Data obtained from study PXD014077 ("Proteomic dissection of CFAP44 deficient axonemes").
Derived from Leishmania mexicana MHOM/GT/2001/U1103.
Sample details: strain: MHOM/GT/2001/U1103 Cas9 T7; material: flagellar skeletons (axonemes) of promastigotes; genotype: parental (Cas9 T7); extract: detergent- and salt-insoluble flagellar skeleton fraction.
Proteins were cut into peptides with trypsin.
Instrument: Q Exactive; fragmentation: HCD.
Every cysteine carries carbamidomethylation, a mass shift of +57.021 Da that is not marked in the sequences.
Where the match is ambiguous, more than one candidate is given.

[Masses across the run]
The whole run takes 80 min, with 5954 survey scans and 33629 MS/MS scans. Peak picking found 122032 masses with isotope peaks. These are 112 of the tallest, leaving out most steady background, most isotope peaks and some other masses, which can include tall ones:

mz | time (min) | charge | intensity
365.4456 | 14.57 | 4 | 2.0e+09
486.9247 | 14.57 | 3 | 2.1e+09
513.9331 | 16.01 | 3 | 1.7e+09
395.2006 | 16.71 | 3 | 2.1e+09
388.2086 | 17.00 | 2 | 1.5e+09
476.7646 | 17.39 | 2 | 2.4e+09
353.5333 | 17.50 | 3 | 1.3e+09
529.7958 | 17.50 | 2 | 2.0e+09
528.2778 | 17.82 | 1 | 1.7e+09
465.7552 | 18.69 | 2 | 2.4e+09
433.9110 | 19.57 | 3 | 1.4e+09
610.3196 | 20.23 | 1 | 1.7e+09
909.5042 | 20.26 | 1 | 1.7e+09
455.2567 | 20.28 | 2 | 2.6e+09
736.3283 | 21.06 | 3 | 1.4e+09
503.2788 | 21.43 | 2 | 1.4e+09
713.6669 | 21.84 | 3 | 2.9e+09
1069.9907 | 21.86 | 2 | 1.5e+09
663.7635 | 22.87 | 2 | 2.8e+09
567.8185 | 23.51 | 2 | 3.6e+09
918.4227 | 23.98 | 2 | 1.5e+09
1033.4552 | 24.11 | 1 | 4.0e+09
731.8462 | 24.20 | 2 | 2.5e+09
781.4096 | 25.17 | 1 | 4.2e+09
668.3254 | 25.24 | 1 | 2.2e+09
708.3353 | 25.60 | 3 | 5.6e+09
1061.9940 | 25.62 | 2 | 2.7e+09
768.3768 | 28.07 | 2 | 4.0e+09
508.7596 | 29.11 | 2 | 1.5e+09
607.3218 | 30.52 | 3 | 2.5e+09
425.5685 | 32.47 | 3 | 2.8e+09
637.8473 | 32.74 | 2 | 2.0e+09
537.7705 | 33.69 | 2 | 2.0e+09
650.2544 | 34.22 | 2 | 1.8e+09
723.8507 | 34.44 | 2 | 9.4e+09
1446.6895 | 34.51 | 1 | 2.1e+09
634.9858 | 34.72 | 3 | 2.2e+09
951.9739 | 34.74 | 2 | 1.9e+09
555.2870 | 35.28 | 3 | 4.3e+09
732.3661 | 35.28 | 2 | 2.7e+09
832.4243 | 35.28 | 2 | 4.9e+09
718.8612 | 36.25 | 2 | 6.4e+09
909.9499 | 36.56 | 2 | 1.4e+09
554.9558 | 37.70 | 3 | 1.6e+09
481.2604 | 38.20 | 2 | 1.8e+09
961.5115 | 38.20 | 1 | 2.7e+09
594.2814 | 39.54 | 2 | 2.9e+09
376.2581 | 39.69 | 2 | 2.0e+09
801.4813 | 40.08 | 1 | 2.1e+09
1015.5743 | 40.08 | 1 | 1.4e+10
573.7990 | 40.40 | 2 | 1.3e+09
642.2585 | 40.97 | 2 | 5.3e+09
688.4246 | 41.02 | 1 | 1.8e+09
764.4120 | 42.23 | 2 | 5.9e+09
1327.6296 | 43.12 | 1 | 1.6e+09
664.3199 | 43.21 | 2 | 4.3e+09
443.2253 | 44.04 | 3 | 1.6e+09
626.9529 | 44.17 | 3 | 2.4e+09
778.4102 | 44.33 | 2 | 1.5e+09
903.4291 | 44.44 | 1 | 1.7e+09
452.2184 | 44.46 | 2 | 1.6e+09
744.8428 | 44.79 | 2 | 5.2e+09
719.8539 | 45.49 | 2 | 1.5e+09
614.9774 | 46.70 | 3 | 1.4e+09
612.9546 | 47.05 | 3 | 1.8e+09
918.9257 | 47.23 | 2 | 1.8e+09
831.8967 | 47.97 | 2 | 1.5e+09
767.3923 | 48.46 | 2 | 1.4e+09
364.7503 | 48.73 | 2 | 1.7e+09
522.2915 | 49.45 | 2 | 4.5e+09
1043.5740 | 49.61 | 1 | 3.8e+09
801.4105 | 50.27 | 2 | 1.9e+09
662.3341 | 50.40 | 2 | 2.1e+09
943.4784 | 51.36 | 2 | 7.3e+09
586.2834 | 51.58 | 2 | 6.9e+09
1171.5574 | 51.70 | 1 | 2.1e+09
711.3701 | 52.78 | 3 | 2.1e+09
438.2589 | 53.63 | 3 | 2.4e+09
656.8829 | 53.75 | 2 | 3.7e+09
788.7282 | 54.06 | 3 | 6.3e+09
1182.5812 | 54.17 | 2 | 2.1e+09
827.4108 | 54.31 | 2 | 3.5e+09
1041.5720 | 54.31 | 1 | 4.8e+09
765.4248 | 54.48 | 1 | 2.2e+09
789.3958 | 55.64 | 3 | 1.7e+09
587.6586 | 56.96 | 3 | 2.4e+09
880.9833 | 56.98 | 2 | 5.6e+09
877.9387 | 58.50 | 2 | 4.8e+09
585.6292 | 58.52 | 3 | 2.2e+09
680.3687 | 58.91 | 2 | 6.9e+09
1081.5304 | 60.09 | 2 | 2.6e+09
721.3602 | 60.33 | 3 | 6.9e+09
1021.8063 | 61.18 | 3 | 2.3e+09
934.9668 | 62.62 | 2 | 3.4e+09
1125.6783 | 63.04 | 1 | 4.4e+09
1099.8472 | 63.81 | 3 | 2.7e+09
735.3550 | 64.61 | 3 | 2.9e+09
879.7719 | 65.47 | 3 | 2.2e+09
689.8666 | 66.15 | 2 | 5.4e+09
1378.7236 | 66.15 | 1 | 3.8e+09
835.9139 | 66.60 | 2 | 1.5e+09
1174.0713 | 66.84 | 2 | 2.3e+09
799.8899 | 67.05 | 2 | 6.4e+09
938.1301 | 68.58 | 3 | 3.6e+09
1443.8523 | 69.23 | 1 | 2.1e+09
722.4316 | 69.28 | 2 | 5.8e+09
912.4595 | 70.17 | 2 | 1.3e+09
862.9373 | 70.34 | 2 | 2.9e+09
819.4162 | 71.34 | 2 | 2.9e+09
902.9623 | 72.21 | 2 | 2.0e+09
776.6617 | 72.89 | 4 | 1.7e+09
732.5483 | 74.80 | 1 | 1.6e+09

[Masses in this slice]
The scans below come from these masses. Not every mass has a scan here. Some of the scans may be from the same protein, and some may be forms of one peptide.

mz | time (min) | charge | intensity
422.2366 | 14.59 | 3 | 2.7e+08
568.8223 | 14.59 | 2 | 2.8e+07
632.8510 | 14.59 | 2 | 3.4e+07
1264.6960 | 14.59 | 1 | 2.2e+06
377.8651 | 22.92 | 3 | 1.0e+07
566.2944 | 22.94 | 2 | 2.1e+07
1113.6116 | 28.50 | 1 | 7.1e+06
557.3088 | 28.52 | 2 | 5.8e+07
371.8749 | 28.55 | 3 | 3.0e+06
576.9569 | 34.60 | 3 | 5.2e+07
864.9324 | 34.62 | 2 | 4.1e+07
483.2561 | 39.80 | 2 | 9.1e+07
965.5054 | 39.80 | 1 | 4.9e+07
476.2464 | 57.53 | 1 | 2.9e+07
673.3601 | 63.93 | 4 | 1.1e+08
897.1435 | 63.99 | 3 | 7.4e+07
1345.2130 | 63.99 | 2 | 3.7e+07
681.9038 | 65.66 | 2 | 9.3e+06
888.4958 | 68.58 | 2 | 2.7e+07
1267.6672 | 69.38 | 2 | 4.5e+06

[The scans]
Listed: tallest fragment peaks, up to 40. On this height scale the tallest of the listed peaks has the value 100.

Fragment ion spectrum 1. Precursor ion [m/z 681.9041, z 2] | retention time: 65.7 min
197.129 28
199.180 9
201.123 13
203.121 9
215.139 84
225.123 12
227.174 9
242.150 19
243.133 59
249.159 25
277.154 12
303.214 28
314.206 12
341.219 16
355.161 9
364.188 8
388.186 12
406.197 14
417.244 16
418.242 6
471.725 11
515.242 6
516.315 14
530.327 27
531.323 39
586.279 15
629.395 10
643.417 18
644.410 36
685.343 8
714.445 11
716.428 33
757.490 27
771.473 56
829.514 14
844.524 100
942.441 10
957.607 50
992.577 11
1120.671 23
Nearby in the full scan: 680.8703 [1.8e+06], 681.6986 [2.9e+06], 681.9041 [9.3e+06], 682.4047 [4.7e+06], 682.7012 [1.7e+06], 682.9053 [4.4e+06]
Best hit: ELYLSLILDRK - very high, 99%
Explained peaks:
197.129 28 unknown
199.180 9 int(LI-CO)
201.123 13 int(LS)
203.121 9 unknown
215.139 84 a2
225.123 12 b2-H2O
227.174 9 int(LI)
242.150 19 unknown
243.133 59 b2
249.159 25 int(LY-CO)
277.154 12 int(LY)
303.214 28 y2
314.206 12 int(LSL)
341.219 16 unknown
355.161 9 unknown
364.188 8 int(YLS)
388.186 12 b3-H2O
406.197 14 b3
417.244 16 unknown
418.242 6 y3
471.725 11 unknown
515.242 6 unknown
516.315 14 unknown
530.327 27 unknown
531.323 39 y4
586.279 15 unknown
629.395 10 unknown
643.417 18 unknown
644.410 36 y5
685.343 8 unknown
714.445 11 unknown
716.428 33 unknown
757.490 27 y6
771.473 56 unknown
829.514 14 unknown
844.524 100 y7
942.441 10 unknown
957.607 50 y8
992.577 11 unknown
1120.671 23 y9

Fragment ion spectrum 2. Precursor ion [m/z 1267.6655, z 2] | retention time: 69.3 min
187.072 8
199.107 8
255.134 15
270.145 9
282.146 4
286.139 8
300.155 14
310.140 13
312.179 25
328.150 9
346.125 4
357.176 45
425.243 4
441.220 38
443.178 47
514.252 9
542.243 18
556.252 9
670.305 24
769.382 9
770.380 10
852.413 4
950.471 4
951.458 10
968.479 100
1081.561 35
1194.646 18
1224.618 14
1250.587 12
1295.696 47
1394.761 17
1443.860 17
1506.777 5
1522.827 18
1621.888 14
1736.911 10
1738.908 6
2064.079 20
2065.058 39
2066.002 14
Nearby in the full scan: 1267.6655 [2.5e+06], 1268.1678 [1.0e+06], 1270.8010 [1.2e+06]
Best hit: DAIGLPTEDVQVTLLPTTIDEHR with an M+1 precursor - very high, 99%
Explained peaks:
187.072 8 b2
199.107 8 int(PT)
255.134 15 unknown
270.145 9 unknown
282.146 4 b3-H2O
286.139 8 unknown
300.155 14 b3
310.140 13 int(PTE-H2O)
312.179 25 y2
328.150 9 int(PTE)
346.125 4 int(TED)
357.176 45 b4
425.243 4 unknown
441.220 38 y3
443.178 47 int(PTED)
514.252 9 unknown
542.243 18 int(PTEDV)
556.252 9 y4
670.305 24 int(PTEDVQ)
769.382 9 unknown
770.380 10 y6
852.413 4 unknown
950.471 4 y8-H2O
951.458 10 y8-NH3
968.479 100 y8
1081.561 35 y9
1194.646 18 y10
1224.618 14 unknown
1250.587 12 unknown
1295.696 47 y11
1394.761 17 y12
1443.860 17 unknown
1506.777 5 unknown
1522.827 18 y13
1621.888 14 y14
1736.911 10 y15
1738.908 6 unknown
2064.079 20 unknown
2065.058 39 unknown
2066.002 14 unknown

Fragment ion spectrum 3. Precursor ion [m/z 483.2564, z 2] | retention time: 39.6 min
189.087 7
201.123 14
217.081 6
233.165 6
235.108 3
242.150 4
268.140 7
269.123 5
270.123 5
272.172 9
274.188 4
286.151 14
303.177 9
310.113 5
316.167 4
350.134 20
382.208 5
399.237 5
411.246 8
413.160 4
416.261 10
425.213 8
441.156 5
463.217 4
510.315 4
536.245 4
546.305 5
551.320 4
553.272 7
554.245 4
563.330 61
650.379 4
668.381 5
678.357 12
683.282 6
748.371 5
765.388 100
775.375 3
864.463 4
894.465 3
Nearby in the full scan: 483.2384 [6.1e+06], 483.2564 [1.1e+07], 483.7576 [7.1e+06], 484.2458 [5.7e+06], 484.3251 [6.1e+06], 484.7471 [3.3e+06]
Best hit: TVSDFLQR - very high, 99%
Explained peaks:
189.087 7 unknown
201.123 14 b2
217.081 6 unknown
233.165 6 unknown
235.108 3 unknown
242.150 4 int(LQ)
268.140 7 unknown
269.123 5 unknown
270.123 5 unknown
272.172 9 unknown
274.188 4 unknown
286.151 14 y2-NH3
303.177 9 y2
310.113 5 unknown
316.167 4 unknown
350.134 20 int(SDF)
382.208 5 unknown
399.237 5 y3-NH3
411.246 8 unknown
413.160 4 unknown
416.261 10 y3
425.213 8 unknown
441.156 5 unknown
463.217 4 int(SDFL)
510.315 4 unknown
536.245 4 unknown
546.305 5 y4-NH3
551.320 4 unknown
553.272 7 unknown
554.245 4 unknown
563.330 61 y4
650.379 4 unknown
668.381 5 unknown
678.357 12 y5
683.282 6 unknown
748.371 5 unknown
765.388 100 y6
775.375 3 unknown
864.463 4 y7
894.465 3 unknown

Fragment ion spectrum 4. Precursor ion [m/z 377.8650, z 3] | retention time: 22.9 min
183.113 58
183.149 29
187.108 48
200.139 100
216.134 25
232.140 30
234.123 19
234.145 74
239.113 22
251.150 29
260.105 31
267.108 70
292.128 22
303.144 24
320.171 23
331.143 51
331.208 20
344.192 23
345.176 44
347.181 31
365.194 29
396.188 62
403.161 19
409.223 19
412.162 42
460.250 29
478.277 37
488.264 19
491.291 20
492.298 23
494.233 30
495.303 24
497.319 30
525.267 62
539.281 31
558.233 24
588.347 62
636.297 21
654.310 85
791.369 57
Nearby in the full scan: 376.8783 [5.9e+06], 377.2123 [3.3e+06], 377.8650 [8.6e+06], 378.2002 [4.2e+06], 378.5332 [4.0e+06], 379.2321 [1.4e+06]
Best hit: LNIHEYQSK - very high, 99%
Explained peaks:
183.113 58 unknown
183.149 29 unknown
187.108 48 unknown
200.139 100 a2
216.134 25 y2-H2O
232.140 30 unknown
234.123 19 unknown
234.145 74 y2
239.113 22 unknown
251.150 29 unknown
260.105 31 unknown
267.108 70 unknown
292.128 22 unknown
303.144 24 unknown
320.171 23 unknown
331.143 51 unknown
331.208 20 unknown
344.192 23 y3-H2O
345.176 44 y3-NH3
347.181 31 unknown
365.194 29 int(NIH)
396.188 62 y6++
403.161 19 unknown
409.223 19 unknown
412.162 42 unknown
460.250 29 unknown
478.277 37 b4
488.264 19 unknown
491.291 20 unknown
492.298 23 unknown
494.233 30 int(NIHE)
495.303 24 unknown
497.319 30 unknown
525.267 62 y4
539.281 31 unknown
558.233 24 int(HEYQ)
588.347 62 unknown
636.297 21 y5-H2O
654.310 85 y5
791.369 57 y6

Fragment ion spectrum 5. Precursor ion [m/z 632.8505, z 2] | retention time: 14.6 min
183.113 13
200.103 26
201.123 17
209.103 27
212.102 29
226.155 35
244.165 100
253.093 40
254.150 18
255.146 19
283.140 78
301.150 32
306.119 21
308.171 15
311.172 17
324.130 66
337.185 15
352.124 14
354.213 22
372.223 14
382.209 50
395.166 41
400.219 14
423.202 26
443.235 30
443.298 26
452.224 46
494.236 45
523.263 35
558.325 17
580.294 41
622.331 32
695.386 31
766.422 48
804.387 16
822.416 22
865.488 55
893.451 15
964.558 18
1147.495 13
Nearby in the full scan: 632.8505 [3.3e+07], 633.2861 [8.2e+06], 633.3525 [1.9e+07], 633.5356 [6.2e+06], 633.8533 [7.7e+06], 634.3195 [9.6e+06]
Best hit: AGATVVAHDAKPK - high, 90%
Explained peaks:
183.113 13 int(TV-H2O)
200.103 26 b3
201.123 17 int(TV)
209.103 27 int(AH)
212.102 29 unknown
226.155 35 y2-H2O
244.165 100 y2
253.093 40 int(HD)
254.150 18 unknown
255.146 19 unknown
283.140 78 b4-H2O
301.150 32 b4
306.119 21 unknown
308.171 15 int(VAH)
311.172 17 unknown
324.130 66 int(AHD)
337.185 15 unknown
352.124 14 unknown
354.213 22 unknown
372.223 14 a5
382.209 50 b5-H2O
395.166 41 int(AHDA)
400.219 14 b5
423.202 26 int(VAHD)
443.235 30 unknown
443.298 26 y4
452.224 46 int(HDAK)
494.236 45 unknown
523.263 35 unknown
558.325 17 y5
580.294 41 unknown
622.331 32 unknown
695.386 31 y6
766.422 48 y7
804.387 16 unknown
822.416 22 b9
865.488 55 y8
893.451 15 b10
964.558 18 y9
1147.495 13 unknown

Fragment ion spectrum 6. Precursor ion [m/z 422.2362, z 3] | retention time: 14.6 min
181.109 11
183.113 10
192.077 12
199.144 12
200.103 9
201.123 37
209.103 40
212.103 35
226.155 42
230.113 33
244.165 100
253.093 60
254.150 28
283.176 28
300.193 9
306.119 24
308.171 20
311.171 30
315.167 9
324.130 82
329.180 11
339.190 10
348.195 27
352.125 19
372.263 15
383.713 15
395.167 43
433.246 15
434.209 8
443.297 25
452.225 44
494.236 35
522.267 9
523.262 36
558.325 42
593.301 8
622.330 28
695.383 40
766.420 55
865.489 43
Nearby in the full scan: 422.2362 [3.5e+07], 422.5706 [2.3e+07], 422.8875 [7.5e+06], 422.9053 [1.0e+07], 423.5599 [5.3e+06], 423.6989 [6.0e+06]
Same neutral mass as scan 5, at another charge and at about the same time. The peaks in common include scan 5's b3, y2, y4, y5, y6, y7 and y8.
Best hit: AGATVVAHDAKPK - high, 90%
Explained peaks:
181.109 11 unknown
183.113 10 unknown
192.077 12 unknown
199.144 12 unknown
200.103 9 b3
201.123 37 unknown
209.103 40 unknown
212.103 35 int(GAT-H2O)
226.155 42 y2-H2O
230.113 33 int(GAT)
244.165 100 y2
253.093 60 unknown
254.150 28 unknown
283.176 28 unknown
300.193 9 int(TVV)
306.119 24 unknown
308.171 20 int(VAH)
311.171 30 unknown
315.167 9 int(DAK)
324.130 82 int(AHD)
329.180 11 int(GATV)
339.190 10 y6-H2O++
348.195 27 y6++
352.125 19 unknown
372.263 15 y3
383.713 15 y7++
395.167 43 int(AHDA)
433.246 15 y8++
434.209 8 unknown
443.297 25 y4
452.225 44 int(HDAK)
494.236 35 unknown
522.267 9 unknown
523.262 36 unknown
558.325 42 y5
593.301 8 unknown
622.330 28 unknown
695.383 40 y6
766.420 55 y7
865.489 43 y8

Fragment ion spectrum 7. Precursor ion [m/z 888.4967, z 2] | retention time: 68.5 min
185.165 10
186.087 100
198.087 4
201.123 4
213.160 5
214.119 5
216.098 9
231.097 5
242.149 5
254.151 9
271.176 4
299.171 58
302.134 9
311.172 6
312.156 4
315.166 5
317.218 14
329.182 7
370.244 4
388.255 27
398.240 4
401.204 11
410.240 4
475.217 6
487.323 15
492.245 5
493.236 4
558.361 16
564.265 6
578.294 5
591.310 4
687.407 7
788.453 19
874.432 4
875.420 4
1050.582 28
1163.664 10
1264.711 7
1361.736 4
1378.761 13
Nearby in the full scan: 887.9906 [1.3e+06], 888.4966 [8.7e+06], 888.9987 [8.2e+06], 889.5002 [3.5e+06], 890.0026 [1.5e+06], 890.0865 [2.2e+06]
Best hit: GQLVNTLYVTEAVAGIK - very high, 99%
Explained peaks:
185.165 10 int(LV-CO)
186.087 100 b2
198.087 4 int(NT-H2O)
201.123 4 int(VT)
213.160 5 int(LV)
214.119 5 int(VN)
216.098 9 int(NT)
231.097 5 int(TE)
242.149 5 int(QL)
254.151 9 unknown
271.176 4 a3
299.171 58 b3
302.134 9 int(TEA)
311.172 6 int(NTL-H2O)
312.156 4 unknown
315.166 5 int(VNT)
317.218 14 y3
329.182 7 int(NTL)
370.244 4 y4-H2O
388.255 27 y4
398.240 4 b4
401.204 11 int(VTEA)
410.240 4 unknown
475.217 6 unknown
487.323 15 y5
492.245 5 int(NTLY)
493.236 4 unknown
558.361 16 y6
564.265 6 unknown
578.294 5 unknown
591.310 4 unknown
687.407 7 y7
788.453 19 y8
874.432 4 unknown
875.420 4 unknown
1050.582 28 y10
1163.664 10 y11
1264.711 7 y12
1361.736 4 y13-NH3
1378.761 13 y13

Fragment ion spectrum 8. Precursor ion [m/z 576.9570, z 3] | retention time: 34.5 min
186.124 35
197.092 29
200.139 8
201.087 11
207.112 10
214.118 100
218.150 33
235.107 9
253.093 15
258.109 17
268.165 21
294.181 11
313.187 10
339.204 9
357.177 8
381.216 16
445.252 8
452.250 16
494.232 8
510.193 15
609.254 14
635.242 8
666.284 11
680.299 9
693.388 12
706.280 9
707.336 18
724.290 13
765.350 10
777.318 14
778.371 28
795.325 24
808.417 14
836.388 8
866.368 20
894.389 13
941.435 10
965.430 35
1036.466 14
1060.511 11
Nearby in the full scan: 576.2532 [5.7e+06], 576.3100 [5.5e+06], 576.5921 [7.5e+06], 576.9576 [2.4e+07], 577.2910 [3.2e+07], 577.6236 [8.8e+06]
Best hit: VNVAEGVDHDAAVAYAK - very high, 99%
Explained peaks:
186.124 35 a2
197.092 29 b2-NH3
200.139 8 y2-H2O
201.087 11 int(AE)
207.112 10 int(AY-CO)
214.118 100 b2
218.150 33 y2
235.107 9 int(AY)
253.093 15 int(DH)
258.109 17 int(AEG)
268.165 21 unknown
294.181 11 unknown
313.187 10 b3
339.204 9 unknown
357.177 8 int(VAEG)
381.216 16 y3
445.252 8 unknown
452.250 16 y4
494.232 8 unknown
510.193 15 unknown
609.254 14 unknown
635.242 8 unknown
666.284 11 unknown
680.299 9 unknown
693.388 12 y7
706.280 9 unknown
707.336 18 unknown
724.290 13 unknown
765.350 10 unknown
777.318 14 unknown
778.371 28 unknown
795.325 24 unknown
808.417 14 y8
836.388 8 unknown
866.368 20 unknown
894.389 13 unknown
941.435 10 unknown
965.430 35 unknown
1036.466 14 b10
1060.511 11 y10

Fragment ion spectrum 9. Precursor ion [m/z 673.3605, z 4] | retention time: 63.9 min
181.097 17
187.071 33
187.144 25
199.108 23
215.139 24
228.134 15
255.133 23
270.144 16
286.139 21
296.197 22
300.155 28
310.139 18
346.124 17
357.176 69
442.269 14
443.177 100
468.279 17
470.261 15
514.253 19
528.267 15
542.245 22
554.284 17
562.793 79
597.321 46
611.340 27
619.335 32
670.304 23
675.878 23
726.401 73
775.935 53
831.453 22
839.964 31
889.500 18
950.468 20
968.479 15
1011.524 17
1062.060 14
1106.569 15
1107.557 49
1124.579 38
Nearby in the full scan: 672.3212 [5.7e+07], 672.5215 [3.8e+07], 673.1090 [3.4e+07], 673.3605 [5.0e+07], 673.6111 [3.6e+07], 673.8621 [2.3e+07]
Best hit: DAIGLPTEDVQVTLLPTTIDEHRR with an M+1 precursor - very high, 99%
Explained peaks:
181.097 17 int(PT-H2O)
187.071 33 b2
187.144 25 int(TL-CO)
199.108 23 int(PT)
215.139 24 int(TL)
228.134 15 int(VQ)
255.133 23 unknown
270.144 16 unknown
286.139 21 unknown
296.197 22 unknown
300.155 28 b3
310.139 18 unknown
346.124 17 int(TED)
357.176 69 b4
442.269 14 unknown
443.177 100 int(PTED)
468.279 17 y3
470.261 15 b5
514.253 19 unknown
528.267 15 int(PTTID)
542.245 22 int(PTEDV)
554.284 17 y9-NH3++
562.793 79 y9++
597.321 46 y4
611.340 27 unknown
619.335 32 y10++
670.304 23 int(PTEDVQ)
675.878 23 y11++
726.401 73 y12++
775.935 53 y13++
831.453 22 y14-NH3++
839.964 31 y14++
889.500 18 y15++
950.468 20 unknown
968.479 15 unknown
1011.524 17 unknown
1062.060 14 y18++
1106.569 15 y9-H2O
1107.557 49 y9-NH3
1124.579 38 y9

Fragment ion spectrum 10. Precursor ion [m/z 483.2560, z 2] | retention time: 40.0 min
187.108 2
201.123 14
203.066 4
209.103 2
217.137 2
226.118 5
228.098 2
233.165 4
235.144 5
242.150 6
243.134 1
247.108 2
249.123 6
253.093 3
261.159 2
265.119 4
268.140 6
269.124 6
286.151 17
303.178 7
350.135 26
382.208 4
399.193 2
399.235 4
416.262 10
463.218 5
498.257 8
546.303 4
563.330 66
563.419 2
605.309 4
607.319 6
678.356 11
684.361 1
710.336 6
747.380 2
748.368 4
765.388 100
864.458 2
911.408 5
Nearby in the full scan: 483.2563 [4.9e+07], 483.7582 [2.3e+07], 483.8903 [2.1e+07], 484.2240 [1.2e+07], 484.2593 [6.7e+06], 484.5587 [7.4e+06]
Same precursor as scan 3 and at about the same time. Shared peaks include that scan's b2, y2, y3, y4, y5, y6 and y7.
Best hit: TVSDFLQR - very high, 99%
Explained peaks:
187.108 2 int(VS)
201.123 14 b2
203.066 4 int(SD)
209.103 2 unknown
217.137 2 unknown
226.118 5 unknown
228.098 2 unknown
233.165 4 int(FL-CO)
235.144 5 unknown
242.150 6 int(LQ)
243.134 1 unknown
247.108 2 unknown
249.123 6 unknown
253.093 3 unknown
261.159 2 int(FL)
265.119 4 unknown
268.140 6 unknown
269.124 6 unknown
286.151 17 y2-NH3
303.178 7 y2
350.135 26 int(SDF)
382.208 4 unknown
399.193 2 unknown
399.235 4 y3-NH3
416.262 10 y3
463.218 5 int(SDFL)
498.257 8 unknown
546.303 4 y4-NH3
563.330 66 y4
563.419 2 unknown
605.309 4 unknown
607.319 6 unknown
678.356 11 y5
684.361 1 unknown
710.336 6 unknown
747.380 2 y6-H2O
748.368 4 y6-NH3
765.388 100 y6
864.458 2 y7
911.408 5 unknown

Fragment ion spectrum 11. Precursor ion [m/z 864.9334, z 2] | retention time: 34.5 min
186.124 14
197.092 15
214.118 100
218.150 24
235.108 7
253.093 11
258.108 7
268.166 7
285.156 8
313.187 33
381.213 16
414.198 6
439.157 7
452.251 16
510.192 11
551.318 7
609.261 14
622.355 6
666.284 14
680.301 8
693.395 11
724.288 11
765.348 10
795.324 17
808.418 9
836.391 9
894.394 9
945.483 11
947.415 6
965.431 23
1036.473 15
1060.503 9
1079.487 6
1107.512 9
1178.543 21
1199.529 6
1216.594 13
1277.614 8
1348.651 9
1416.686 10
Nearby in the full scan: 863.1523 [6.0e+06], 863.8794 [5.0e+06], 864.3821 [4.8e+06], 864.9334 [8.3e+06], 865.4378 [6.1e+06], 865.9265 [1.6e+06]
The same neutral mass as scan 8, in a different charge state and at about the same time. The peaks in common include that scan's b3, b10, y2, y3, y4, y7, y8 and y10.
Best hit: VNVAEGVDHDAAVAYAK - very high, 99%
Explained peaks:
186.124 14 a2
197.092 15 b2-NH3
214.118 100 b2
218.150 24 y2
235.108 7 int(AY)
253.093 11 int(DH)
258.108 7 int(AEG)
268.166 7 unknown
285.156 8 int(NVA)
313.187 33 b3
381.213 16 y3
414.198 6 int(NVAE)
439.157 7 int(DHDA)
452.251 16 y4
510.192 11 unknown
551.318 7 y5
609.261 14 unknown
622.355 6 y6
666.284 14 unknown
680.301 8 unknown
693.395 11 y7
724.288 11 unknown
765.348 10 unknown
795.324 17 unknown
808.418 9 y8
836.391 9 unknown
894.394 9 unknown
945.483 11 y9
947.415 6 unknown
965.431 23 unknown
1036.473 15 b10
1060.503 9 y10
1079.487 6 unknown
1107.512 9 b11
1178.543 21 b12
1199.529 6 unknown
1216.594 13 y12
1277.614 8 b13
1348.651 9 b14
1416.686 10 y14

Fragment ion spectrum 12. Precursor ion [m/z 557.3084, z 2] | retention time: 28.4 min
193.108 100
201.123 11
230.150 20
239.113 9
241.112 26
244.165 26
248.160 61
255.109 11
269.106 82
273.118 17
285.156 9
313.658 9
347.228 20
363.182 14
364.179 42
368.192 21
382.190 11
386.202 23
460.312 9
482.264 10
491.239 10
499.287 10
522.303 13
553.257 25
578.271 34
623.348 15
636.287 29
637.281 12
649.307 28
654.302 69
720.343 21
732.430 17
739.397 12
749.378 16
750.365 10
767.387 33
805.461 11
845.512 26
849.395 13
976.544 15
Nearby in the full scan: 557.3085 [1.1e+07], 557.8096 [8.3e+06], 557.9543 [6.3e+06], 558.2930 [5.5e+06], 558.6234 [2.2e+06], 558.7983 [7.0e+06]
Best hit: HMLGNTLVTK - very high, 99%
Explained peaks:
193.108 100 unknown
201.123 11 int(VT)
230.150 20 y2-H2O
239.113 9 unknown
241.112 26 a2
244.165 26 unknown
248.160 61 y2
255.109 11 int(GNT-H2O)
269.106 82 b2
273.118 17 int(GNT)
285.156 9 int(LGN)
313.658 9 unknown
347.228 20 y3
363.182 14 unknown
364.179 42 b3-H2O
368.192 21 unknown
382.190 11 b3
386.202 23 int(LGNT)
460.312 9 y4
482.264 10 unknown
491.239 10 unknown
499.287 10 unknown
522.303 13 unknown
553.257 25 b5
578.271 34 unknown
623.348 15 unknown
636.287 29 b6-H2O
637.281 12 b6-NH3
649.307 28 unknown
654.302 69 b6
720.343 21 unknown
732.430 17 y7
739.397 12 unknown
749.378 16 b7-H2O
750.365 10 b7-NH3
767.387 33 b7
805.461 11 unknown
845.512 26 y8
849.395 13 unknown
976.544 15 y9

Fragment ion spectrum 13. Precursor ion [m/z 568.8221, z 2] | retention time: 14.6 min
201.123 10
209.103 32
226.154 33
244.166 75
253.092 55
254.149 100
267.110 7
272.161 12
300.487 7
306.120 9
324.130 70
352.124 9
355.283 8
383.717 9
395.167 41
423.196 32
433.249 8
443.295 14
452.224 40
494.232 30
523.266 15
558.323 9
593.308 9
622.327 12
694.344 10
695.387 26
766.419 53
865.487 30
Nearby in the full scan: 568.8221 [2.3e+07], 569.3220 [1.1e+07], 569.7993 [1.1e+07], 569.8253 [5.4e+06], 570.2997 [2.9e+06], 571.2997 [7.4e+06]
Against scan 5, this peptide measures about 128.06 Da lighter. The two peak together, so the shorter may have broken off the longer in the ion source. The peaks in common include scan 5's y2, y4, y5, y6, y7 and y8. Moved by the same mass: that scan's b5 to 272.161 (b3 here), b9 to 694.344 (b7 here).
Best hit: ATVVAHDAKPK - very high, 99%
Explained peaks:
201.123 10 int(TV)
209.103 32 int(AH)
226.154 33 y2-H2O
244.166 75 y2
253.092 55 int(HD)
254.149 100 b3-H2O
267.110 7 unknown
272.161 12 b3
300.487 7 unknown
306.120 9 unknown
324.130 70 int(AHD)
352.124 9 unknown
355.283 8 unknown
383.717 9 y7++
395.167 41 int(AHDA)
423.196 32 int(VAHD)
433.249 8 y8++
443.295 14 y4
452.224 40 int(HDAK)
494.232 30 unknown
523.266 15 unknown
558.323 9 y5
593.308 9 unknown
622.327 12 unknown
694.344 10 b7
695.387 26 y6
766.419 53 y7
865.487 30 y8

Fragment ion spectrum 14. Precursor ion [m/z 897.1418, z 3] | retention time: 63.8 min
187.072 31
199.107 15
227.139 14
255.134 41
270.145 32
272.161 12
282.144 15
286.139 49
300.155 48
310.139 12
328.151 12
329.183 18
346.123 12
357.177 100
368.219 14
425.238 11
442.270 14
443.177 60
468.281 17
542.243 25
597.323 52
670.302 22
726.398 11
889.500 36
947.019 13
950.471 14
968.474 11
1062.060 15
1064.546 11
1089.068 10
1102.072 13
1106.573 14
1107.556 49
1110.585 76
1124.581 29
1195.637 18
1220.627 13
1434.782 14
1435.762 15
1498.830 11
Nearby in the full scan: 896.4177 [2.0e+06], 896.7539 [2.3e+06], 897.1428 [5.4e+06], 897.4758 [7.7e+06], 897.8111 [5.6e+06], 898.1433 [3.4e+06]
Best hit: DAIGLPTEDVQVTLLPTTIDEHRR - high, 90%
Explained peaks:
187.072 31 b2
199.107 15 int(PT)
227.139 14 unknown
255.134 41 unknown
270.145 32 unknown
272.161 12 a3
282.144 15 b3-H2O
286.139 49 unknown
300.155 48 b3
310.139 12 int(PTE-H2O)
328.151 12 int(PTE)
329.183 18 a4
346.123 12 int(TED)
357.177 100 b4
368.219 14 unknown
425.238 11 unknown
442.270 14 int(QVTL)
443.177 60 int(PTED)
468.281 17 y3
542.243 25 int(PTEDV)
597.323 52 y4
670.302 22 int(PTEDVQ)
726.398 11 y12++
889.500 36 y15++
947.019 13 y16++
950.471 14 unknown
968.474 11 unknown
1062.060 15 y18++
1064.546 11 unknown
1089.068 10 unknown
1102.072 13 y19-NH3++
1106.573 14 y9-H2O
1107.556 49 y9-NH3
1110.585 76 y19++
1124.581 29 y9
1195.637 18 y21++
1220.627 13 b12-H2O
1434.782 14 y12-NH3
1435.762 15 unknown
1498.830 11 unknown

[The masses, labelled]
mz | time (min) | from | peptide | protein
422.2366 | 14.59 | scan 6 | AGATVVAHDAKPK | Paraflagellar rod component (E9ATR2)
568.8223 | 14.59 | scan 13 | ATVVAHDAKPK | Paraflagellar rod component (E9ATR2)
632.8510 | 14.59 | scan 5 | AGATVVAHDAKPK | Paraflagellar rod component (E9ATR2)
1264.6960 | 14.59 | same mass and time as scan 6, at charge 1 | AGATVVAHDAKPK | Paraflagellar rod component (E9ATR2)
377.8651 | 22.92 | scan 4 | LNIHEYQSK | Succinate--CoA ligase [ADP-forming] subunit beta, mitochondrial (E9AT73)
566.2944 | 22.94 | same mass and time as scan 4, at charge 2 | LNIHEYQSK | Succinate--CoA ligase [ADP-forming] subunit beta, mitochondrial (E9AT73)
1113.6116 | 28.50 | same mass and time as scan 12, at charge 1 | HMLGNTLVTK | Succinate--CoA ligase [ADP-forming] subunit beta, mitochondrial (E9AT73)
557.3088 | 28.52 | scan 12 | HMLGNTLVTK | Succinate--CoA ligase [ADP-forming] subunit beta, mitochondrial (E9AT73)
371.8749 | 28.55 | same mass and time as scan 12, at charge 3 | HMLGNTLVTK | Succinate--CoA ligase [ADP-forming] subunit beta, mitochondrial (E9AT73)
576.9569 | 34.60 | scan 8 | VNVAEGVDHDAAVAYAK | Succinate--CoA ligase [ADP-forming] subunit beta, mitochondrial (E9AT73)
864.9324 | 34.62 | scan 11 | VNVAEGVDHDAAVAYAK | Succinate--CoA ligase [ADP-forming] subunit beta, mitochondrial (E9AT73)
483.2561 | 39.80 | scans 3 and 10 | TVSDFLQR | Paraflagellar rod component (E9ATR2)
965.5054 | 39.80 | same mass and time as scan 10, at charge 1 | TVSDFLQR | Paraflagellar rod component (E9ATR2)
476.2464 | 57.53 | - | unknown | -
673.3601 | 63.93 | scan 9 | DAIGLPTEDVQVTLLPTTIDEHRR with an M+1 precursor | Paraflagellar rod component (E9ATR2)
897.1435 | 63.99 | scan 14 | DAIGLPTEDVQVTLLPTTIDEHRR | Paraflagellar rod component (E9ATR2)
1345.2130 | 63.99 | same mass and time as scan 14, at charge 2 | DAIGLPTEDVQVTLLPTTIDEHRR | Paraflagellar rod component (E9ATR2)
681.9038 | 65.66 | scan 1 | ELYLSLILDRK | Succinate--CoA ligase [ADP-forming] subunit beta, mitochondrial (E9AT73)
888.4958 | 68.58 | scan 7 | GQLVNTLYVTEAVAGIK | Succinate--CoA ligase [ADP-forming] subunit beta, mitochondrial (E9AT73)
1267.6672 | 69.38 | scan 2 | DAIGLPTEDVQVTLLPTTIDEHR with an M+1 precursor | Paraflagellar rod component (E9ATR2)

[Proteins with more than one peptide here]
- Scans 1, 4, 7, 8, 11 and 12: 5 peptides of Succinate--CoA ligase [ADP-forming] subunit beta, mitochondrial (LMXM_36_2950, E9AT73). These scans cover residues 20-28, 101-110, 116-132, 134-144 and 176-192 of its 413 residues.
- Scans 2, 3, 5, 6, 9, 10, 13 and 14: 5 peptides of Paraflagellar rod component (LMXM_36_4780, E9ATR2). These scans cover residues 242-265, 277-284 and 294-306 of its 317 residues.